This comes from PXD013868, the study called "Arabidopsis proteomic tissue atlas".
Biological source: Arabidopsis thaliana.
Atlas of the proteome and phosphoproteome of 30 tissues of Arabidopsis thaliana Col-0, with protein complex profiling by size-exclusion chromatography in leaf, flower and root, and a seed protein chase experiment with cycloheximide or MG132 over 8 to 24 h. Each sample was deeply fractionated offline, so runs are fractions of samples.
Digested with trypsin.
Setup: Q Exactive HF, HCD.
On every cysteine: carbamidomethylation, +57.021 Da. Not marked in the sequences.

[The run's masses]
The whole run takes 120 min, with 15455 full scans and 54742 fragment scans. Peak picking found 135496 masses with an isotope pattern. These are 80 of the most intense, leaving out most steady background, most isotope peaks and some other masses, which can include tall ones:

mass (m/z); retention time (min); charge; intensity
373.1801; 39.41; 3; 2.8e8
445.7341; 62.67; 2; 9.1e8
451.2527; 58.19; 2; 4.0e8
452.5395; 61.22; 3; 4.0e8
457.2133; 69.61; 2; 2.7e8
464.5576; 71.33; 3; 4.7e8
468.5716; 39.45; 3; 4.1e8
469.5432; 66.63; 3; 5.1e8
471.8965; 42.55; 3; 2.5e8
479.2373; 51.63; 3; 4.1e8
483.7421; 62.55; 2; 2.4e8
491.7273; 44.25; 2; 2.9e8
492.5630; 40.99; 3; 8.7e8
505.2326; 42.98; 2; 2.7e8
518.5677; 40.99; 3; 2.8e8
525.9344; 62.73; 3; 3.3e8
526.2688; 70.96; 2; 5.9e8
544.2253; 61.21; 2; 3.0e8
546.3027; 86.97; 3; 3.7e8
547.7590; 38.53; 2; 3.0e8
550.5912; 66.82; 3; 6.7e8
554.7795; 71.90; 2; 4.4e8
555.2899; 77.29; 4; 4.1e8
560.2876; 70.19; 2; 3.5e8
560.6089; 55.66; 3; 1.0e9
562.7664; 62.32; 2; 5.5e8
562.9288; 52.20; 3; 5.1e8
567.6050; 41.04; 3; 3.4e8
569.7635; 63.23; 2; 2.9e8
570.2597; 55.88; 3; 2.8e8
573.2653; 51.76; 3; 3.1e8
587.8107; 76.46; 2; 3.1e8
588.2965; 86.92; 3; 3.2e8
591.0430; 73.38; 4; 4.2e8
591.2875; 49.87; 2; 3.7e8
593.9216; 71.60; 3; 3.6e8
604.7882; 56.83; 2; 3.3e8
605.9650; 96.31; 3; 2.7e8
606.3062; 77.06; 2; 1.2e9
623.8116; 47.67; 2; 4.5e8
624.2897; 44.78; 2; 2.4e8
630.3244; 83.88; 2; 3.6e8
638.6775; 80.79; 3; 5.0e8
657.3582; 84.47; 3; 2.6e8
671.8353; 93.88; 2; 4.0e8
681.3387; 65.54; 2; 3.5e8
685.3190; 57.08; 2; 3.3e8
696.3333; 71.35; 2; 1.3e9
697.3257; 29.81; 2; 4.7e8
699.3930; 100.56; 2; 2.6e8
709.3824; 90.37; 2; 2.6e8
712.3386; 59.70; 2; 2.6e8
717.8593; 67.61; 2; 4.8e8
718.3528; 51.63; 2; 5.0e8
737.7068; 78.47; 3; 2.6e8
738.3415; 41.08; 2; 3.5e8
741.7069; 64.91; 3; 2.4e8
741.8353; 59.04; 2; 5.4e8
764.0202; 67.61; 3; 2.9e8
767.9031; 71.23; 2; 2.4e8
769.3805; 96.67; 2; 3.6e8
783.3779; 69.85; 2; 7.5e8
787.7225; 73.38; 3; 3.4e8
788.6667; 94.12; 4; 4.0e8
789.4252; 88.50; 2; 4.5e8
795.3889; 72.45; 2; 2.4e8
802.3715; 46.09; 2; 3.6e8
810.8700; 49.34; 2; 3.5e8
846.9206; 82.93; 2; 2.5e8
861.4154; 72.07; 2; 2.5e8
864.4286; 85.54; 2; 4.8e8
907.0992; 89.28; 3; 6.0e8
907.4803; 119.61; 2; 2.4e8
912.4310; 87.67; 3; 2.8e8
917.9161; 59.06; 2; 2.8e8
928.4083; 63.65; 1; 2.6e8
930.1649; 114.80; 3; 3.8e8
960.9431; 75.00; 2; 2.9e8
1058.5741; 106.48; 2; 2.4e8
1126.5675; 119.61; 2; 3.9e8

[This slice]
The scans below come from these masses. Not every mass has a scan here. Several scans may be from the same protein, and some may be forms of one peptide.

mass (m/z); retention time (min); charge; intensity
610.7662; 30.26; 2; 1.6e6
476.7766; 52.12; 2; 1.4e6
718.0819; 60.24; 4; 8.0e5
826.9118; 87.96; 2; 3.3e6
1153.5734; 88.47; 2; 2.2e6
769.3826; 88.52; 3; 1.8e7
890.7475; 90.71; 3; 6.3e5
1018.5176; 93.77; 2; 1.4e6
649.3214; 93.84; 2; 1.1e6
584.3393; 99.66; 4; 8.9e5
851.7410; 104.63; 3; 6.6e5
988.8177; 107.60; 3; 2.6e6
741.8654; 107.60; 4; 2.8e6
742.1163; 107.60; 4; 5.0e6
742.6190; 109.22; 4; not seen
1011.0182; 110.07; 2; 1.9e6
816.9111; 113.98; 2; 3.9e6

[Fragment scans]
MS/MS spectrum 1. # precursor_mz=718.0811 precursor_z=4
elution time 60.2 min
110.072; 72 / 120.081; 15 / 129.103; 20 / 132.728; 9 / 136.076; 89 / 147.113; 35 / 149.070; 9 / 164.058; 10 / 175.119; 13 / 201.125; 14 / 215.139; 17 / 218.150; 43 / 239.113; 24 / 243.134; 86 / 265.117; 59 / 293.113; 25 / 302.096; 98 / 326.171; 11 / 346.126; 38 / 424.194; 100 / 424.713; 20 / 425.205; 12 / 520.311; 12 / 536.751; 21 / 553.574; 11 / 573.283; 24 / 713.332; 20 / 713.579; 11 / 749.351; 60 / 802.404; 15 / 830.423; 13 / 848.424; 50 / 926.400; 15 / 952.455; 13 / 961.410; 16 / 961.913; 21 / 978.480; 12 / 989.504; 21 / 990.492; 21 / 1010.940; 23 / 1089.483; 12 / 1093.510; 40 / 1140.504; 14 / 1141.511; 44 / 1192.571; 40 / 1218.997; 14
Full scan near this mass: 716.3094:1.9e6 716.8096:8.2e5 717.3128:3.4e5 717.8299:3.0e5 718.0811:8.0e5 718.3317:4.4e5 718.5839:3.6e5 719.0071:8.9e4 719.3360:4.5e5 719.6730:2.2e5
Fragment annotation: 147.113 (y1+ +K) | 218.150 (y2+ +A) | 573.283 (y5+ +PEE) | 952.455 (y8+ +FMT) | 1089.483 (y9+ +H) | 961.410 (y16++) | 1010.940 (y17++ +V) | 239.113 (b2+ +HT) | 424.194 (b4+ +GQ) | 749.351 (b7+ +PLD) | 848.424 (b8+ +V) | 424.713 (b8++) | 129.103 (y1-H2O+) | 201.125 (y2-NH3+) | 536.751 (y9-NH3++) | 830.423 (b8-H2O+) | 713.332 (p-H2O++++) | 713.579 (p-NH3++++) | 326.171 (int(PLD)) | 110.072 (imm H) | 120.081 (imm F) | 961.913 (y16++ 13C)
Putative peptide: HTGQPLDVVANNM[Oxidation]DRDHFMTPEEAK with an M+1 precursor 0.65; else HTGQPLDVVANNMDRDHFM[Oxidation]TPEEAK with an M+1 precursor 0.25
Protein: ATP-dependent Clp protease proteolytic subunit 2, mitochondrial (CLPP2, Q9FN42)

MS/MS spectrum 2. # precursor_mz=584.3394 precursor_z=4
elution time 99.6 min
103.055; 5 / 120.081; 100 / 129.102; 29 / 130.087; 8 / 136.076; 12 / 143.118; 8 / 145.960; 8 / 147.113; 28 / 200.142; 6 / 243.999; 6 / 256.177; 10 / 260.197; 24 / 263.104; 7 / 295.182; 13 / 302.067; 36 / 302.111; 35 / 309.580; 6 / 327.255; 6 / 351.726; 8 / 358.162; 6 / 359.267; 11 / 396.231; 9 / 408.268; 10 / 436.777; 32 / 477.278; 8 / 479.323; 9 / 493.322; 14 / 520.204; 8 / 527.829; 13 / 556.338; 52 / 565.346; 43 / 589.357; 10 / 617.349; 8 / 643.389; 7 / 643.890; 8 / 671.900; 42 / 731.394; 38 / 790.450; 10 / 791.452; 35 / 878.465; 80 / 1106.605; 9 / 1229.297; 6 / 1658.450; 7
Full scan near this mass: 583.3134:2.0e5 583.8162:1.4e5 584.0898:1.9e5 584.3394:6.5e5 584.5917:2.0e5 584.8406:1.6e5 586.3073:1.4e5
Fragment annotation: 147.113 (y1+ +K) | 260.197 (y2+ +L) | 359.267 (y3+ +V) | 617.349 (y5+ +EE) | 731.394 (y6+ +N) | 878.465 (y7+ +F) | 256.177 (b2+ +VR) | 589.357 (b5+ +PHV) | 295.182 (b5++) | 351.726 (b6++ +L) | 408.268 (b7++ +L) | 436.777 (b8++ +G) | 493.322 (b9++ +L) | 565.346 (b11++ +SG) | 643.389 (b13++ +VG) | 671.900 (b14++ +G) | 129.102 (y1-H2O+) | 130.087 (y1-NH3+) | 120.081 (b2-NH3++) | 527.829 (b10-H2O++) | 556.338 (b11-H2O++) | 358.162 (int(EEV)) | 520.204 (int(FNEE)) | 643.890 (b13++ 13C)
Putative peptide: VRPHVLLGLSGVGGIFNEEVLK with an M+1 precursor 0.99
Protein: NAD-dependent malic enzyme 2, mitochondrial (NAD-ME2, Q8L7K9)

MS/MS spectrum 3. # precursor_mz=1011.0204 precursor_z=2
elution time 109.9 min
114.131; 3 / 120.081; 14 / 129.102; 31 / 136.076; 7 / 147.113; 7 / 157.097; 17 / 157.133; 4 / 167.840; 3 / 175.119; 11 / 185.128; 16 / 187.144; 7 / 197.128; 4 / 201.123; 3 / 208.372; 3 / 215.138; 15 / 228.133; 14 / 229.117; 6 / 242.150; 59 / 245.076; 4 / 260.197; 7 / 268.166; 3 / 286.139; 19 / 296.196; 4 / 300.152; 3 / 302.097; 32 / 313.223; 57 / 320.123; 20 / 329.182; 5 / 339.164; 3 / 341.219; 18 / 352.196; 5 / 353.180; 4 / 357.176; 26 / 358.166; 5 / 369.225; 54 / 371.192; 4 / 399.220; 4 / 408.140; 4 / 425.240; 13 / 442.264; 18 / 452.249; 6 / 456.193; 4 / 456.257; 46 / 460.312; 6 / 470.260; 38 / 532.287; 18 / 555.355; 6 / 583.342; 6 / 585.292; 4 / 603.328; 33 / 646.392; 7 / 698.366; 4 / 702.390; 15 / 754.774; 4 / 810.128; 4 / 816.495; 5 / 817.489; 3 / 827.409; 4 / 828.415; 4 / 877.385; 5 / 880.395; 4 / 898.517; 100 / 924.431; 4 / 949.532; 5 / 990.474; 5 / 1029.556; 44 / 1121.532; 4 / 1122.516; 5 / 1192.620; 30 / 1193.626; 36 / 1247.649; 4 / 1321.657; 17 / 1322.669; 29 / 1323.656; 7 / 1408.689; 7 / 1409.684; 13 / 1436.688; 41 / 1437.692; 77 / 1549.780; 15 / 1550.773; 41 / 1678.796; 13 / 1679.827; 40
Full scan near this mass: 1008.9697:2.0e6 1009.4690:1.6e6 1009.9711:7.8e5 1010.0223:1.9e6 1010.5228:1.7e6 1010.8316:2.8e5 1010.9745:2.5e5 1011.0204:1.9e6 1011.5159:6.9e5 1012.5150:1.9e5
Fragment annotation: 175.119 (y1+ +R) | 369.225 (y3+ +PP) | 456.257 (y4+ +S) | 603.328 (y5+ +F) | 702.390 (y6+ +V) | 898.517 (y8+ +PV) | 1029.556 (y9+ +M) | 1192.620 (y10+ +Y) | 1321.657 (y11+ +E) | 1436.688 (y12+ +D) | 1549.780 (y13+ +I) | 1678.796 (y14+ +E) | 185.128 (b2+ +LA) | 242.150 (b3+ +G) | 341.219 (b4+ +V) | 470.260 (b5+ +E) | 583.342 (b6+ +I) | 698.366 (b7+ +D) | 827.409 (b8+ +E) | 990.474 (b9+ +Y) | 1121.532 (b10+ +M) | 352.196 (y3-NH3+) | 452.249 (b5-H2O+) | 157.133 (a2+) | 313.223 (a4+) | 442.264 (a5+) | 129.102 (int(GV-CO)) | 157.097 (int(GV)) | 197.128 (int(PV)) | 201.123 (int(VE-CO)) | 228.133 (int(AGV)) | 229.117 (int(VE)) | 245.076 (int(DE)) | 286.139 (int(GVE)) | 296.196 (int(PVV)) | 357.176 (int(AGVE)) | 408.140 (int(DEY)) | 120.081 (imm F) | 136.076 (imm Y) | 828.415 (b8+ 13C) | 1193.626 (y10+ 13C) | 1322.669 (y11+ 13C) | 1437.692 (y12+ 13C) | 1550.773 (y13+ 13C)
Putative peptide: LAGVEIDEYMPVVFSPPR with an M+2 precursor 0.99
Protein: F12A21.10 (TEL2, Q9FXE0)

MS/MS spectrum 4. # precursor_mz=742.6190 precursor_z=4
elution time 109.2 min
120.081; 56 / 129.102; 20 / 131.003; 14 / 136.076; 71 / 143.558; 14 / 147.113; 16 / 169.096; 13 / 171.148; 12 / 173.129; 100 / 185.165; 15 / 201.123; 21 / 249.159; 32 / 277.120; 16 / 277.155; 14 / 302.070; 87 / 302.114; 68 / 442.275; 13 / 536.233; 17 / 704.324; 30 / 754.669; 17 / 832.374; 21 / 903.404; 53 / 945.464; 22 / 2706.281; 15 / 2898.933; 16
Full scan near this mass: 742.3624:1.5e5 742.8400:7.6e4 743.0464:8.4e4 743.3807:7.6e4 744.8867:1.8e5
Fragment annotation: 147.113 (y1+ +K) | 832.374 (y8+) | 903.404 (y9+ +A) | 536.233 (b4+) | 704.324 (b6+ +PA) | 945.464 (b8+ +IQ) | 129.102 (y1-H2O+) | 120.081 (imm F) | 136.076 (imm Y)
Putative peptide: KEDYPAIQFEAAWALTNIASGTSDHTK with an M+3 precursor 0.60; else something unlisted 0.40
Protein: Importin subunit alpha-1 (IMPA1, Q96321), if the peptide is right

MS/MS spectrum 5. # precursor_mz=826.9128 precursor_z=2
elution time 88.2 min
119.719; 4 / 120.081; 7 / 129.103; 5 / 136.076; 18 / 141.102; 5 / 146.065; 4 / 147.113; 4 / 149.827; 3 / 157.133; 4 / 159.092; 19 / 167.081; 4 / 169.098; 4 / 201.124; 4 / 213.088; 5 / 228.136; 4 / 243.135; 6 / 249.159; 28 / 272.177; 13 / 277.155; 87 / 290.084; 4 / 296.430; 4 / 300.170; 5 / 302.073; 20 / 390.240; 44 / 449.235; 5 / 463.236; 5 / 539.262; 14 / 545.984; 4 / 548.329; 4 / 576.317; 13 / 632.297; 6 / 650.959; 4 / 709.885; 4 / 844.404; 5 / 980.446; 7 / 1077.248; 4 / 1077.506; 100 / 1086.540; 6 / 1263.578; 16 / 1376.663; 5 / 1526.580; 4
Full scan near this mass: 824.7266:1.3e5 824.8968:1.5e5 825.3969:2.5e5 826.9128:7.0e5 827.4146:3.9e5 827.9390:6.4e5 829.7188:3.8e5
Fragment annotation: 147.113 (y1+ +K) | 449.235 (y4+ +NST) | 980.446 (y9+) | 1077.506 (y10+ +P) | 539.262 (y10++) | 1263.578 (y11+ +W) | 632.297 (y11++) | 1376.663 (y12+ +L) | 277.155 (b2+ +YL) | 390.240 (b3+ +L) | 576.317 (b4+ +W) | 129.103 (y1-H2O+) | 249.159 (a2+) | 228.136 (int(IN)) | 243.135 (int(EI)) | 272.177 (int(LW-CO)) | 300.170 (int(LW)) | 136.076 (imm Y) | 159.092 (imm W)
Putative peptide: YLLWPSDSEINSTK 0.90
Protein: Nuclease (At4g29780, Q84J48)

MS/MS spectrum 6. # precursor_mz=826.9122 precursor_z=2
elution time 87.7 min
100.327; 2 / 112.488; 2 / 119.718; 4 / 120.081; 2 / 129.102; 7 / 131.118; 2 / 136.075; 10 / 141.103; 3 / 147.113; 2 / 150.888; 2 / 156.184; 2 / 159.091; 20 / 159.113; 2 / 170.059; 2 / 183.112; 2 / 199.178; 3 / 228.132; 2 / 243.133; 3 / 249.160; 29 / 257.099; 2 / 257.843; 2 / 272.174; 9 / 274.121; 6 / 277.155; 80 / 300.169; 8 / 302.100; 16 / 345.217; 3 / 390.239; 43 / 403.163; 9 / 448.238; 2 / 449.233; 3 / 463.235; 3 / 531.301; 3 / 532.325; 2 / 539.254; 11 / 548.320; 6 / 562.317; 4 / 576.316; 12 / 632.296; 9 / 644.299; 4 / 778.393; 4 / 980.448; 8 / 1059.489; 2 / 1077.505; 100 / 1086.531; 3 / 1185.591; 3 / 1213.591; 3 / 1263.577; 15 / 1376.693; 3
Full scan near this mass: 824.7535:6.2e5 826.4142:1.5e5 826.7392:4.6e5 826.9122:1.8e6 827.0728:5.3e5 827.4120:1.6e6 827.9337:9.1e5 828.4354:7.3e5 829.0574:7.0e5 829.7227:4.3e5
The same precursor as scan 5. The peaks in common include scan 5's y1+, y4+, y9+, y10+, y10++, y11+, y11++ and y12+.
Fragment annotation: 147.113 (y1+ +K) | 449.233 (y4+ +NST) | 562.317 (y5+ +I) | 778.393 (y7+ +SE) | 980.448 (y9+ +SD) | 1077.505 (y10+ +P) | 539.254 (y10++) | 1263.577 (y11+ +W) | 632.296 (y11++) | 1376.693 (y12+ +L) | 277.155 (b2+ +YL) | 390.239 (b3+ +L) | 576.316 (b4+ +W) | 129.102 (y1-H2O+) | 1059.489 (y10-H2O+) | 249.160 (a2+) | 548.320 (a4+) | 243.133 (int(EI)) | 272.174 (int(LW-CO)) | 300.169 (int(LW)) | 136.075 (imm Y) | 159.091 (imm W)
Putative peptide: YLLWPSDSEINSTK 0.99
Protein: Nuclease (At4g29780, Q84J48)

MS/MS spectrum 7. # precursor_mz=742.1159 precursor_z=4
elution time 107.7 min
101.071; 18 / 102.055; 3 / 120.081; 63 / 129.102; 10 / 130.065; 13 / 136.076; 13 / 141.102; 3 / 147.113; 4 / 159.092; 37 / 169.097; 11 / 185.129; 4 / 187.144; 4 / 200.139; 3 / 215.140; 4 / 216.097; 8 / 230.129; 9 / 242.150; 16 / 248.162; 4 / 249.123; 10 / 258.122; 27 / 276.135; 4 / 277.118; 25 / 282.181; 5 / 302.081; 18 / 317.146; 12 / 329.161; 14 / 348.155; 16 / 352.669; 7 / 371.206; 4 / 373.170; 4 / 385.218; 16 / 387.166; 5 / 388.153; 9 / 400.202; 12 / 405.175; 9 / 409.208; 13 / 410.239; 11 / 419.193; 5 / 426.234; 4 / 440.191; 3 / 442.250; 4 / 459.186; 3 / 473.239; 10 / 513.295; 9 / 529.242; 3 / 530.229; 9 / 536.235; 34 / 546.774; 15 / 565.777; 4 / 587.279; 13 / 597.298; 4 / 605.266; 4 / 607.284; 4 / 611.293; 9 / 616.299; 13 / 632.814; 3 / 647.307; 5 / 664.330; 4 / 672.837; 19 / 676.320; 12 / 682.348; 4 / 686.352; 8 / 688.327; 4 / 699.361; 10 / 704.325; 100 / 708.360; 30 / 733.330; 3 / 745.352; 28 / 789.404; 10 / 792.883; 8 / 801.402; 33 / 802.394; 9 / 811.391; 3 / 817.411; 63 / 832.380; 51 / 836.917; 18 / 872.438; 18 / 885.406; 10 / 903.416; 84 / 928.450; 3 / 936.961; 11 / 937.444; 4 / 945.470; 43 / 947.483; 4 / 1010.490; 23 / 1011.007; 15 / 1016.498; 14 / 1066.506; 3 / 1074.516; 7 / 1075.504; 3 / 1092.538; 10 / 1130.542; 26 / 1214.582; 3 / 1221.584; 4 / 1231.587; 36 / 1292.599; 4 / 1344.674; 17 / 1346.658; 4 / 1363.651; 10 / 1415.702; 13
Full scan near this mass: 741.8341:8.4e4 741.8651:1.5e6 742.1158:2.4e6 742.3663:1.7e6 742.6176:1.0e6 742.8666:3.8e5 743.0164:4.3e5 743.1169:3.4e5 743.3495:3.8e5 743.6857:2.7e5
Fragment annotation: 147.113 (y1+ +K) | 248.162 (y2+ +T) | 385.218 (y3+ +H) | 587.279 (y5+ +SD) | 688.327 (y6+ +T) | 745.352 (y7+ +G) | 249.123 (y7+++) | 832.380 (y8+ +S) | 903.416 (y9+ +A) | 1016.498 (y10+ +I) | 1130.542 (y11+ +N) | 565.777 (y11++) | 1231.587 (y12+ +T) | 616.299 (y12++) | 1344.674 (y13+ +L) | 672.837 (y13++) | 1415.702 (y14+ +A) | 708.360 (y14++) | 801.402 (y15++ +W) | 836.917 (y16++ +A) | 872.438 (y17++ +A) | 936.961 (y18++ +E) | 1010.490 (y19++ +F) | 1074.516 (y20++ +Q) | 373.170 (b3+ +KED) | 536.235 (b4+ +Y) | 317.146 (b5++ +P) | 704.325 (b6+ +A) | 352.669 (b6++) | 817.411 (b7+ +I) | 409.208 (b7++) | 945.470 (b8+ +Q) | 473.239 (b8++) | 1092.538 (b9+ +F) | 546.774 (b9++) | 1221.584 (b10+ +E) | 611.293 (b10++) | 1292.599 (b11+ +A) | 1363.651 (b12+ +A) | 129.102 (y1-H2O+) | 885.406 (y9-H2O+) | 1214.582 (y12-NH3+) | 607.284 (y12-H2O++) | 664.330 (y13-NH3++) | 699.361 (y14-H2O++) | 792.883 (y15-NH3++) | 400.202 (b7-H2O++) | 928.450 (b8-NH3+) | 1075.504 (b9-NH3+) | 141.102 (int(PA-CO)) | 169.097 (int(PA)) | 185.129 (int(AI)) | 187.144 (int(LT-CO)) | 215.140 (int(LT)) | 216.097 (int(TN)) | 230.129 (int(AW-CO)) | 242.150 (int(IQ)) | 258.122 (int(AW)) | 276.135 (int(QF)) | 277.118 (int(FE)) | 282.181 (int(PAI)) | 329.161 (int(AAW)) | 348.155 (int(FEA)) | 371.206 (int(WAL)) | 387.166 (int(QFE-H2O)) | 405.175 (int(QFE)) | 410.239 (int(PAIQ)) | 419.193 (int(FEAA)) | 686.352 (int(PAIQFE)) | 101.071 (imm Q) | 102.055 (imm E) | 120.081 (imm F) | 136.076 (imm Y) | 159.092 (imm W)
Putative peptide: KEDYPAIQFEAAWALTNIASGTSDHTK with an M+1 precursor 0.99
Protein: Importin subunit alpha-1 (IMPA1, Q96321)

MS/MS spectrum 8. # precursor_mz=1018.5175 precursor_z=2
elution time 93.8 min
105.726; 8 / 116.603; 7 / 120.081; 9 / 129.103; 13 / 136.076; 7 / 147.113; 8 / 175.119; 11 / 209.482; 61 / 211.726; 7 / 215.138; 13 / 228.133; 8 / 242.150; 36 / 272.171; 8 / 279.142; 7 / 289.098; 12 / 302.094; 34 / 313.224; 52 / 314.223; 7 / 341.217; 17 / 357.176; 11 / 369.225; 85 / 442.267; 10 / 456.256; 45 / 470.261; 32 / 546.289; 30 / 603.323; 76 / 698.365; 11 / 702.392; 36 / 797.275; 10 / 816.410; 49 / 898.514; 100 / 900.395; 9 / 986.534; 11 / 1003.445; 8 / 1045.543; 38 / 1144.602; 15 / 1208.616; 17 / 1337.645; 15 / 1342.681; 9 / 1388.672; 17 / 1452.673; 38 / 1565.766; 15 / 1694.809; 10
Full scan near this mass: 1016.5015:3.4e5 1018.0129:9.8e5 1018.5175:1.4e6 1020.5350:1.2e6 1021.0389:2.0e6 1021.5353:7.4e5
Fragment annotation: 175.119 (y1+ +R) | 272.171 (y2+ +P) | 369.225 (y3+ +P) | 456.256 (y4+ +S) | 603.323 (y5+ +F) | 702.392 (y6+ +V) | 898.514 (y8+ +PV) | 1045.543 (y9+ +M[Oxidation]) | 1208.616 (y10+ +Y) | 1337.645 (y11+ +E) | 1452.673 (y12+ +D) | 1565.766 (y13+ +I) | 1694.809 (y14+ +E) | 242.150 (b3+ +LAG) | 341.217 (b4+ +V) | 470.261 (b5+ +E) | 698.365 (b7+ +ID) | 313.224 (a4+) | 442.267 (a5+) | 228.133 (int(AGV)) | 357.176 (int(AGVE)) | 120.081 (imm F) | 136.076 (imm Y)
Putative peptide: LAGVEIDEYM[Oxidation]PVVFSPPR with an M+1 precursor 0.99
Protein: F12A21.10 (TEL2, Q9FXE0)

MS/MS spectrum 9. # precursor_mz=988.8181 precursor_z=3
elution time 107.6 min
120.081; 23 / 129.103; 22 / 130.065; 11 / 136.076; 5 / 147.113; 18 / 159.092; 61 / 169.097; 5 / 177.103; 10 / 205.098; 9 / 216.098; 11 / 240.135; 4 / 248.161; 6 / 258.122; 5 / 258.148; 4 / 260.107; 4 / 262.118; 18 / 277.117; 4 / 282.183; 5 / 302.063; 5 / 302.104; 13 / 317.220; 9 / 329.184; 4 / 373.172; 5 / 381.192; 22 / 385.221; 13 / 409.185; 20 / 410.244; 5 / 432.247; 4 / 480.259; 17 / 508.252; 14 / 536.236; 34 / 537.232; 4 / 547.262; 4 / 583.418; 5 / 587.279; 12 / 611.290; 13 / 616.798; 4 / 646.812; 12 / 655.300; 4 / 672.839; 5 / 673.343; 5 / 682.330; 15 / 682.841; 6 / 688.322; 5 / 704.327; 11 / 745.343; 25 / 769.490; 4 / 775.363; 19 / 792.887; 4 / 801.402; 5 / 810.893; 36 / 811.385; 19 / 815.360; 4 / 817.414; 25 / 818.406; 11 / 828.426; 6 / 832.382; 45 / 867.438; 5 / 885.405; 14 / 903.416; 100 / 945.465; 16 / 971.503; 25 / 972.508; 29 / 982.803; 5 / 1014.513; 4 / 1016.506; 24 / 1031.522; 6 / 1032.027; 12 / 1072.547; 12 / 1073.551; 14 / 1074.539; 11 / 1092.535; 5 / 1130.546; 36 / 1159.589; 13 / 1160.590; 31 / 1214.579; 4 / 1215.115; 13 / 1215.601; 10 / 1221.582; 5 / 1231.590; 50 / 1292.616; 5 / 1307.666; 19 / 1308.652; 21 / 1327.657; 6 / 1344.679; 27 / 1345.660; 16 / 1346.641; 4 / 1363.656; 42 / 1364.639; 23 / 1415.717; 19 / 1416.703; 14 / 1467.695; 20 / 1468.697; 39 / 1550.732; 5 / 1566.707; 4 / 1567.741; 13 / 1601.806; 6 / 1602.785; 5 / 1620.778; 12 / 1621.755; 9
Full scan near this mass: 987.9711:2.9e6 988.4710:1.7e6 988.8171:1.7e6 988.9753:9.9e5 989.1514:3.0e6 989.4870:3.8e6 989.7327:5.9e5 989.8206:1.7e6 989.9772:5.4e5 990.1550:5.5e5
Fragment annotation: 147.113 (y1+ +K) | 248.161 (y2+ +T) | 385.221 (y3+ +H) | 587.279 (y5+ +SD) | 688.322 (y6+ +T) | 745.343 (y7+ +G) | 832.382 (y8+ +S) | 903.416 (y9+ +A) | 1016.506 (y10+ +I) | 1130.546 (y11+ +N) | 1231.590 (y12+ +T) | 1344.679 (y13+ +L) | 672.839 (y13++) | 1415.717 (y14+ +A) | 1601.806 (y15+ +W) | 801.402 (y15++) | 1074.539 (y20++) | 1215.115 (y23++ +PAI) | 258.148 (b2+ +KE) | 373.172 (b3+ +D) | 536.236 (b4+ +Y) | 704.327 (b6+ +PA) | 817.414 (b7+ +I) | 945.465 (b8+ +Q) | 1092.535 (b9+ +F) | 1221.582 (b10+ +E) | 611.290 (b10++) | 1292.616 (b11+ +A) | 646.812 (b11++) | 1363.656 (b12+ +A) | 682.330 (b12++) | 775.363 (b13++ +W) | 1620.778 (b14+ +A) | 810.893 (b14++) | 867.438 (b15++ +L) | 1031.522 (b18++ +TNI) | 129.103 (y1-H2O+) | 815.360 (y8-NH3+) | 885.405 (y9-H2O+) | 1214.579 (y12-NH3+) | 1327.657 (y13-NH3+) | 792.887 (y15-NH3++) | 240.135 (b2-H2O+) | 260.107 (b4-NH3++) | 1345.660 (b12-H2O+) | 1346.641 (b12-NH3+) | 1602.785 (b14-H2O+) | 982.803 (p-H2O+++) | 169.097 (int(PA)) | 216.098 (int(TN)) | 258.122 (int(AW)) | 277.117 (int(FE)) | 282.183 (int(PAI)) | 329.184 (int(LTN)) | 410.244 (int(PAIQ)) | 120.081 (imm F) | 136.076 (imm Y) | 159.092 (imm W) | 673.343 (y13++ 13C) | 1032.027 (b18++ 13C)
Putative peptide: KEDYPAIQFEAAWALTNIASGTSDHTK 0.99
Protein: Importin subunit alpha-1 (IMPA1, Q96321)

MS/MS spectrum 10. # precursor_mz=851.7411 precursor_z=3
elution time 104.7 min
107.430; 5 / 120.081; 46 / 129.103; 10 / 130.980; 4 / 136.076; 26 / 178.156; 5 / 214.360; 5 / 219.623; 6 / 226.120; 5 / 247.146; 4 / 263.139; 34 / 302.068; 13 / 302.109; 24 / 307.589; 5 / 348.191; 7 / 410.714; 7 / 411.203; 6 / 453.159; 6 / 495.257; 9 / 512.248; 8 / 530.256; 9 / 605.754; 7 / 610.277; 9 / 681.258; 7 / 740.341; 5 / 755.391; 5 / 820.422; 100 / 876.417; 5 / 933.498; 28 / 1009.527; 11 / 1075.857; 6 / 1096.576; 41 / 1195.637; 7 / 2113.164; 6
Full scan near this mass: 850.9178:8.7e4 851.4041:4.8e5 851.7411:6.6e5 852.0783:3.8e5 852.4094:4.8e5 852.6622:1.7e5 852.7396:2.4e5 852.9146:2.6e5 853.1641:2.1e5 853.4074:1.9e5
Fragment annotation: 348.191 (y3+ +SNK) | 495.257 (y4+ +F) | 610.277 (y5+ +D) | 820.422 (y7+ +PI) | 410.714 (y7++) | 933.498 (y8+ +L) | 1096.576 (y9+ +Y) | 1195.637 (y10+ +V) | 530.256 (b5+) | 605.754 (b11++) | 129.103 (y1-H2O+) | 411.203 (b4-H2O+) | 512.248 (b5-H2O+) | 740.341 (b7-H2O+) | 247.146 (int(FV)) | 263.139 (int(VY)) | 453.159 (int(SSYD)) | 681.258 (int(PMSSYD)) | 120.081 (imm F) | 136.076 (imm Y)
Putative peptide: EGNKTPMSSYDFVYLPIDFSNK with an M+1 precursor 0.90
Protein: F12A21.10 (TEL2, Q9FXE0)

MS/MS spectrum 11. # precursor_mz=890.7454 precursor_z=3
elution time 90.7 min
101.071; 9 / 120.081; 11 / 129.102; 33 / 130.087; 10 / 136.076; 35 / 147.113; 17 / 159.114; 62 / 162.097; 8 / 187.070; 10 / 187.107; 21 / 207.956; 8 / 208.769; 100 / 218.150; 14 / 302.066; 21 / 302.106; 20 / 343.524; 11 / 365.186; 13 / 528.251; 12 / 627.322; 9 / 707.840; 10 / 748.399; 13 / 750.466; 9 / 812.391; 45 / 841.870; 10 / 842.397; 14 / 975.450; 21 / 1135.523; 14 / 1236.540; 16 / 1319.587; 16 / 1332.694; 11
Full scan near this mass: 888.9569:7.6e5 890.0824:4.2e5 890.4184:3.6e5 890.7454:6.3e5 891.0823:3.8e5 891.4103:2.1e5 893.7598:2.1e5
Fragment annotation: 147.113 (y1+ +K) | 218.150 (y2+ +A) | 365.186 (y3+ +M[Oxidation]) | 528.251 (y4+ +Y) | 627.322 (y5+ +V) | 812.391 (y7+ +GQ) | 975.450 (y8+ +Y) | 1319.587 (y12+) | 187.107 (b2+ +SV) | 1236.540 (b10+) | 129.102 (y1-H2O+) | 130.087 (y1-NH3+) | 748.399 (y7-CH4SO+) | 707.840 (y13-H2O++) | 159.114 (a2+) | 187.070 (int(GE)) | 101.071 (imm Q) | 120.081 (imm F) | 136.076 (imm Y)
Putative peptide: SVDCFEKLEQIGEGTYGQVYM[Oxidation]AK with an M+2 precursor 0.90
Protein: Cyclin-dependent kinase C-2 (CDKC-2, Q8W4P1) (or a close relative)

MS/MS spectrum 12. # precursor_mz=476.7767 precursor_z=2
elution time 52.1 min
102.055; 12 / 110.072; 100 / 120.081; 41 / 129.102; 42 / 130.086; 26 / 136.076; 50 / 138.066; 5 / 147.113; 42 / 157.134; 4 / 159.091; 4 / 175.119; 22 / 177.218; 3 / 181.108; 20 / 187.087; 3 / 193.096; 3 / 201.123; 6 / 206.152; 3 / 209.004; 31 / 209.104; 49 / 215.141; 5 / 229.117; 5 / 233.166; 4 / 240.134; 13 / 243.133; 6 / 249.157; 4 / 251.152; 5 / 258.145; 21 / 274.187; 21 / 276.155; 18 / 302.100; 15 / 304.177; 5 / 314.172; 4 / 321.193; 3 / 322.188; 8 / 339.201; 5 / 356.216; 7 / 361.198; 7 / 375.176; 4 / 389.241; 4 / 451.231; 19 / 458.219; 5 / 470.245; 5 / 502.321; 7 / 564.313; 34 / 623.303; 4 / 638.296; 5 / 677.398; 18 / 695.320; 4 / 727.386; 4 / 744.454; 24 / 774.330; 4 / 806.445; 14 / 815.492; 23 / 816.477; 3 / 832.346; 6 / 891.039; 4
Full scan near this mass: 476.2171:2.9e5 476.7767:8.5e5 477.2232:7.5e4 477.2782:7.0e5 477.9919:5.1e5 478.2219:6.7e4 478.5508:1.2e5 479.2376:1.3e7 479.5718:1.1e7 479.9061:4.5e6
Fragment annotation: 147.113 (y1+ +K) | 276.155 (y2+ +E) | 389.241 (y3+ +L) | 502.321 (y4+ +L) | 744.454 (y6+ +LE) | 815.492 (y7+ +A) | 209.104 (b2+ +HA) | 322.188 (b3+ +L) | 451.231 (b4+ +E) | 564.313 (b5+ +L) | 677.398 (b6+ +L) | 339.201 (b6++) | 806.445 (b7+ +E) | 129.102 (y1-H2O+) | 130.086 (y1-NH3+) | 258.145 (y2-H2O+) | 304.177 (b3-H2O+) | 181.108 (a2+) | 215.141 (int(LE-CO)) | 243.133 (int(LE)) | 314.172 (int(ALE)) | 356.216 (int(LEL)) | 102.055 (imm E) | 110.072 (imm H)
Putative peptide: HALELLEK 0.99
Protein: Cyclin-dependent kinase C-2 (CDKC-2, Q8W4P1) (or a close relative)

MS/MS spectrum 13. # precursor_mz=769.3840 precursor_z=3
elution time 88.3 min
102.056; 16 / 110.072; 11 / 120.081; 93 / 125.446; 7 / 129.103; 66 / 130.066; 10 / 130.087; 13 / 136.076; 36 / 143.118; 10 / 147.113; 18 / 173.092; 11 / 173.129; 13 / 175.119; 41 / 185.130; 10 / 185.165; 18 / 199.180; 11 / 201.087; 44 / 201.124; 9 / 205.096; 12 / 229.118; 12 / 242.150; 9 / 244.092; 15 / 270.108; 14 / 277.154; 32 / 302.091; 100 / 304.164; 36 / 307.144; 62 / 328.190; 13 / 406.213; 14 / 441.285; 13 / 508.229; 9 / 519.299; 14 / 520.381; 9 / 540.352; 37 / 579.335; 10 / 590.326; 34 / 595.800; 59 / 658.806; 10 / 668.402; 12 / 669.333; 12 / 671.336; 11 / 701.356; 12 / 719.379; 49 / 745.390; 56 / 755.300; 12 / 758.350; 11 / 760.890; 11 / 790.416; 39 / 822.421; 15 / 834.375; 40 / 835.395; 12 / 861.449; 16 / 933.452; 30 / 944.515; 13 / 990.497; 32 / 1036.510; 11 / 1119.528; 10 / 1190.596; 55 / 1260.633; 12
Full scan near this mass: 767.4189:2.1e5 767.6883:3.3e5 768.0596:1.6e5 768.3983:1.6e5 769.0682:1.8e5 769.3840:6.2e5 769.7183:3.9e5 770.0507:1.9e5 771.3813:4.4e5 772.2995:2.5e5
Fragment annotation: 147.113 (y1+ +K) | 307.144 (y2+ +C) | 406.213 (y3+ +V) | 519.299 (y4+ +L) | 590.326 (y5+ +A) | 719.379 (y6+ +E) | 790.416 (y7+ +A) | 861.449 (y8+ +A) | 990.497 (y9+ +E) | 1119.528 (y10+ +E) | 441.285 (b4+) | 540.352 (b5+ +V) | 668.402 (b6+ +Q) | 944.515 (b8+ +FE) | 129.103 (y1-H2O+) | 130.087 (y1-NH3+) | 701.356 (y6-H2O+) | 120.081 (b2-H2O++) | 102.056 (imm E)
Putative peptide: KQALVQFENEEEAAEALVCK 0.99
Protein: Polypyrimidine tract-binding protein homolog 3 (At1g43190, Q6ICX4)

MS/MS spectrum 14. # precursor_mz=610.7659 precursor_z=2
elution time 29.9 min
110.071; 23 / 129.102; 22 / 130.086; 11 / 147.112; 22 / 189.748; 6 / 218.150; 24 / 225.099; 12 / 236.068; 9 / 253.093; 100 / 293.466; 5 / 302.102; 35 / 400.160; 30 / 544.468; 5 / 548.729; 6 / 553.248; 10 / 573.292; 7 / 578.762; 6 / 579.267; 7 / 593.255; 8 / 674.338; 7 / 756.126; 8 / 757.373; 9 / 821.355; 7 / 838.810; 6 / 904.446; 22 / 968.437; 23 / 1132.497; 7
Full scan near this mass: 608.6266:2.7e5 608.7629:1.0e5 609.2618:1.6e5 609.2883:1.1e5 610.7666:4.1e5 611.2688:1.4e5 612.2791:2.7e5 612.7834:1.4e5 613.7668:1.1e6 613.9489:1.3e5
Fragment annotation: 147.112 (y1+ +K) | 218.150 (y2+ +A) | 573.292 (y5+ +PEE) | 674.338 (y6+ +T) | 968.437 (y8+ +FM[Oxidation]) | 553.248 (y9++ +H) | 253.093 (b2+ +DH) | 400.160 (b3+ +F) | 129.102 (y1-H2O+) | 130.086 (y1-NH3+) | 757.373 (y7-CH4SO+) | 225.099 (a2+) | 578.762 (p-CH4SO++) | 110.071 (imm H) | 579.267 (p-CH4SO++ 13C)
Putative peptide: DHFM[Oxidation]TPEEAK 0.99
Protein: ATP-dependent Clp protease proteolytic subunit 2, mitochondrial (CLPP2, Q9FN42)

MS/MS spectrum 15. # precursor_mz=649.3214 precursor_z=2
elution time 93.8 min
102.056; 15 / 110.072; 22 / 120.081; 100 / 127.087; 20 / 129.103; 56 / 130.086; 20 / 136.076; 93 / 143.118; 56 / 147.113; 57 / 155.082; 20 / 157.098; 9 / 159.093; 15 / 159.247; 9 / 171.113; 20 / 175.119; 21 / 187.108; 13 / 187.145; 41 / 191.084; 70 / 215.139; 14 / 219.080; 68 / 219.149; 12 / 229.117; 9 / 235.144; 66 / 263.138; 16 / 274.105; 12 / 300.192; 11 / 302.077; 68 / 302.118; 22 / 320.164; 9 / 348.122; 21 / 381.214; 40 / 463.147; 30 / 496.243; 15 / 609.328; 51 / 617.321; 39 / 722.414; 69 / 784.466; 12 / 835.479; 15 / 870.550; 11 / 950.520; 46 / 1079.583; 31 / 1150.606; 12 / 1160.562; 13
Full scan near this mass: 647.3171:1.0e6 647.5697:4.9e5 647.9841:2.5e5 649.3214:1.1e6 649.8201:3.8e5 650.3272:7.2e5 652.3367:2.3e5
Fragment annotation: 147.113 (y1+ +K) | 381.214 (y3+ +FS) | 496.243 (y4+ +D) | 609.328 (y5+ +L) | 722.414 (y6+ +I) | 835.479 (y7+ +I) | 950.520 (y8+ +D) | 1079.583 (y9+ +E) | 1150.606 (y10+ +A) | 219.080 (b2+ +M[Oxidation]A) | 348.122 (b3+ +E) | 463.147 (b4+ +D) | 129.103 (y1-H2O+) | 130.086 (y1-NH3+) | 155.082 (b2-CH4SO+) | 191.084 (a2+) | 617.321 (p-CH4SO++) | 229.117 (int(DI)) | 102.056 (imm E) | 120.081 (imm F)
Putative peptide: M[Oxidation]AEDIILDFSK 0.99
Protein: UDP-arabinose 4-epimerase 1 (MUR4, Q9SA77) (or a close relative)

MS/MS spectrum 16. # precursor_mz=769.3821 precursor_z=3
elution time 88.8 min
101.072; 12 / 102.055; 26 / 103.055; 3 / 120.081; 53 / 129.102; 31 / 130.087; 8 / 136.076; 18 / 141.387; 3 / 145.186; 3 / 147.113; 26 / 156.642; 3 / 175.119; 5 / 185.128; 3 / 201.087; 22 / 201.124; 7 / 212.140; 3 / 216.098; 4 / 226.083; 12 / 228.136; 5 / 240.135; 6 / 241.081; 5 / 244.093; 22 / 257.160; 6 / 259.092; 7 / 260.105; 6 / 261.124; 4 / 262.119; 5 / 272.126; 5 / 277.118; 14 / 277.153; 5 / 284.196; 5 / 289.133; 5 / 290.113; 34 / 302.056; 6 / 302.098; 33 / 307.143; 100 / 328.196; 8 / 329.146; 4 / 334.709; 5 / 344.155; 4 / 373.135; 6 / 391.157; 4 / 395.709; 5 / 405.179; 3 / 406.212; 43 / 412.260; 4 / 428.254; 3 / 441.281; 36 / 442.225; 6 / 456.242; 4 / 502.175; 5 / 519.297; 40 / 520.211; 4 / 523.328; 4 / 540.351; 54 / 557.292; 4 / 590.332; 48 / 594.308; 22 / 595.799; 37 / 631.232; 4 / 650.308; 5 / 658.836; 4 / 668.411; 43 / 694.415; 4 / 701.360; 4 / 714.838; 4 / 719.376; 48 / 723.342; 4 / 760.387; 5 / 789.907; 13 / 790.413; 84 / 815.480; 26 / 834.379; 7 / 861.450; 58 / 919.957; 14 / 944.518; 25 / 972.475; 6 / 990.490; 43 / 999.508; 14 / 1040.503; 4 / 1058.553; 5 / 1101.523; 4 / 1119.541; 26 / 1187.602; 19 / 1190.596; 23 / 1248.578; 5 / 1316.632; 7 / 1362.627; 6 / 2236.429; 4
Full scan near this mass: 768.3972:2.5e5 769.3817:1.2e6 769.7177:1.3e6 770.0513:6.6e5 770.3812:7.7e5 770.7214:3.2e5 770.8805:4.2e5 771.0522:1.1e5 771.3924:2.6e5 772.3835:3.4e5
The same precursor as scan 13. Recurring here: scan 13's y3+, y4+, y5+, y6+, y7+, y8+, y9+ and y10+.
Fragment annotation: 147.113 (y1+ +K) | 307.143 (y2+ +C) | 406.212 (y3+ +V) | 519.297 (y4+ +L) | 590.332 (y5+ +A) | 719.376 (y6+ +E) | 790.413 (y7+ +A) | 395.709 (y7++) | 861.450 (y8+ +A) | 990.490 (y9+ +E) | 1119.541 (y10+ +E) | 1248.578 (y11+ +E) | 1362.627 (y12+ +N) | 257.160 (b2+ +KQ) | 328.196 (b3+ +A) | 441.281 (b4+ +L) | 540.351 (b5+ +V) | 668.411 (b6+ +Q) | 334.709 (b6++) | 815.480 (b7+ +F) | 944.518 (b8+ +E) | 1058.553 (b9+ +N) | 1187.602 (b10+ +E) | 594.308 (b10++) | 1316.632 (b11+ +E) | 658.836 (b11++) | 723.342 (b12++ +E) | 129.102 (y1-H2O+) | 130.087 (y1-NH3+) | 289.133 (y2-H2O+) | 290.113 (y2-NH3+) | 701.360 (y6-H2O+) | 972.475 (y9-H2O+) | 1101.523 (y10-H2O+) | 240.135 (b2-NH3+) | 120.081 (b2-H2O++) | 212.140 (b4-H2O++) | 523.328 (b5-NH3+) | 650.308 (b11-NH3++) | 714.838 (b12-NH3++) | 185.128 (int(AL)) | 201.087 (int(EA)) | 216.098 (int(EN-CO)) | 226.083 (int(EN-H2O)) | 228.136 (int(VQ)) | 241.081 (int(EE-H2O)) | 244.093 (int(EN)) | 259.092 (int(EE)) | 260.105 (int(VC)) | 272.126 (int(EAA)) | 277.118 (int(FE)) | 284.196 (int(ALV)) | 373.135 (int(ENE)) | 405.179 (int(QFE)) | 502.175 (int(ENEE)) | 101.072 (imm Q) | 102.055 (imm E)
Putative peptide: KQALVQFENEEEAAEALVCK 0.99
Protein: Polypyrimidine tract-binding protein homolog 3 (At1g43190, Q6ICX4)

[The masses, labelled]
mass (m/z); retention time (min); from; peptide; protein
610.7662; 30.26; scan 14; DHFM[Oxidation]TPEEAK; CLPP2
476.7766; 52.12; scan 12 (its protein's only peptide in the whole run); HALELLEK; CDKC-2 (or a close relative) (rests on one peptide)
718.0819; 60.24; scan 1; HTGQPLDVVANNM[Oxidation]DRDHFMTPEEAK with an M+1 precursor (site uncertain); CLPP2
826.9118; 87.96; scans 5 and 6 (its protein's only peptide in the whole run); YLLWPSDSEINSTK; Nuclease (Q84J48) (rests on one peptide)
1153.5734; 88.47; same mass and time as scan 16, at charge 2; KQALVQFENEEEAAEALVCK; At1g43190
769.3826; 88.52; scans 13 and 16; KQALVQFENEEEAAEALVCK; At1g43190
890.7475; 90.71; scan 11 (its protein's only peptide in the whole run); SVDCFEKLEQIGEGTYGQVYM[Oxidation]AK with an M+2 precursor; CDKC-2 (or a close relative) (rests on one peptide)
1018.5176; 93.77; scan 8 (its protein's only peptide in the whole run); LAGVEIDEYM[Oxidation]PVVFSPPR with an M+1 precursor; TEL2 (rests on one peptide)
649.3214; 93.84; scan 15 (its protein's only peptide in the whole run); M[Oxidation]AEDIILDFSK; MUR4 (or a close relative) (rests on one peptide)
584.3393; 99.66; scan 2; VRPHVLLGLSGVGGIFNEEVLK with an M+1 precursor; NAD-ME2
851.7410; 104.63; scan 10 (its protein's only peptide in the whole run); EGNKTPMSSYDFVYLPIDFSNK with an M+1 precursor; TEL2 (rests on one peptide)
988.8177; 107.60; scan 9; KEDYPAIQFEAAWALTNIASGTSDHTK; IMPA1
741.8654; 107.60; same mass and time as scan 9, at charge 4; KEDYPAIQFEAAWALTNIASGTSDHTK; IMPA1
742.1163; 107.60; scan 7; KEDYPAIQFEAAWALTNIASGTSDHTK with an M+1 precursor; IMPA1
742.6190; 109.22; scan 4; KEDYPAIQFEAAWALTNIASGTSDHTK with an M+3 precursor (uncertain); IMPA1, if the peptide is right
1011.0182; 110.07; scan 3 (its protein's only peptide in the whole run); LAGVEIDEYMPVVFSPPR with an M+2 precursor; TEL2 (rests on one peptide)
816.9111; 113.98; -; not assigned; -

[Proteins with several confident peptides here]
- Scans 1 and 14: 2 peptides of ATP-dependent Clp protease proteolytic subunit 2, mitochondrial (CLPP2, Q9FN42). These scans cover residues 186-210 of its 241 residues.
- Scans 3, 8 and 10: 2 peptides of F12A21.10 (TEL2, Q9FXE0). These scans cover residues 371-392 and 452-469 of its 527 residues.
- Scans 11 and 12: 2 peptides of Cyclin-dependent kinase C-2 (CDKC-2, Q8W4P1). These scans cover residues 22-44 and 297-304 of its 513 residues. Each could also come from a close relative.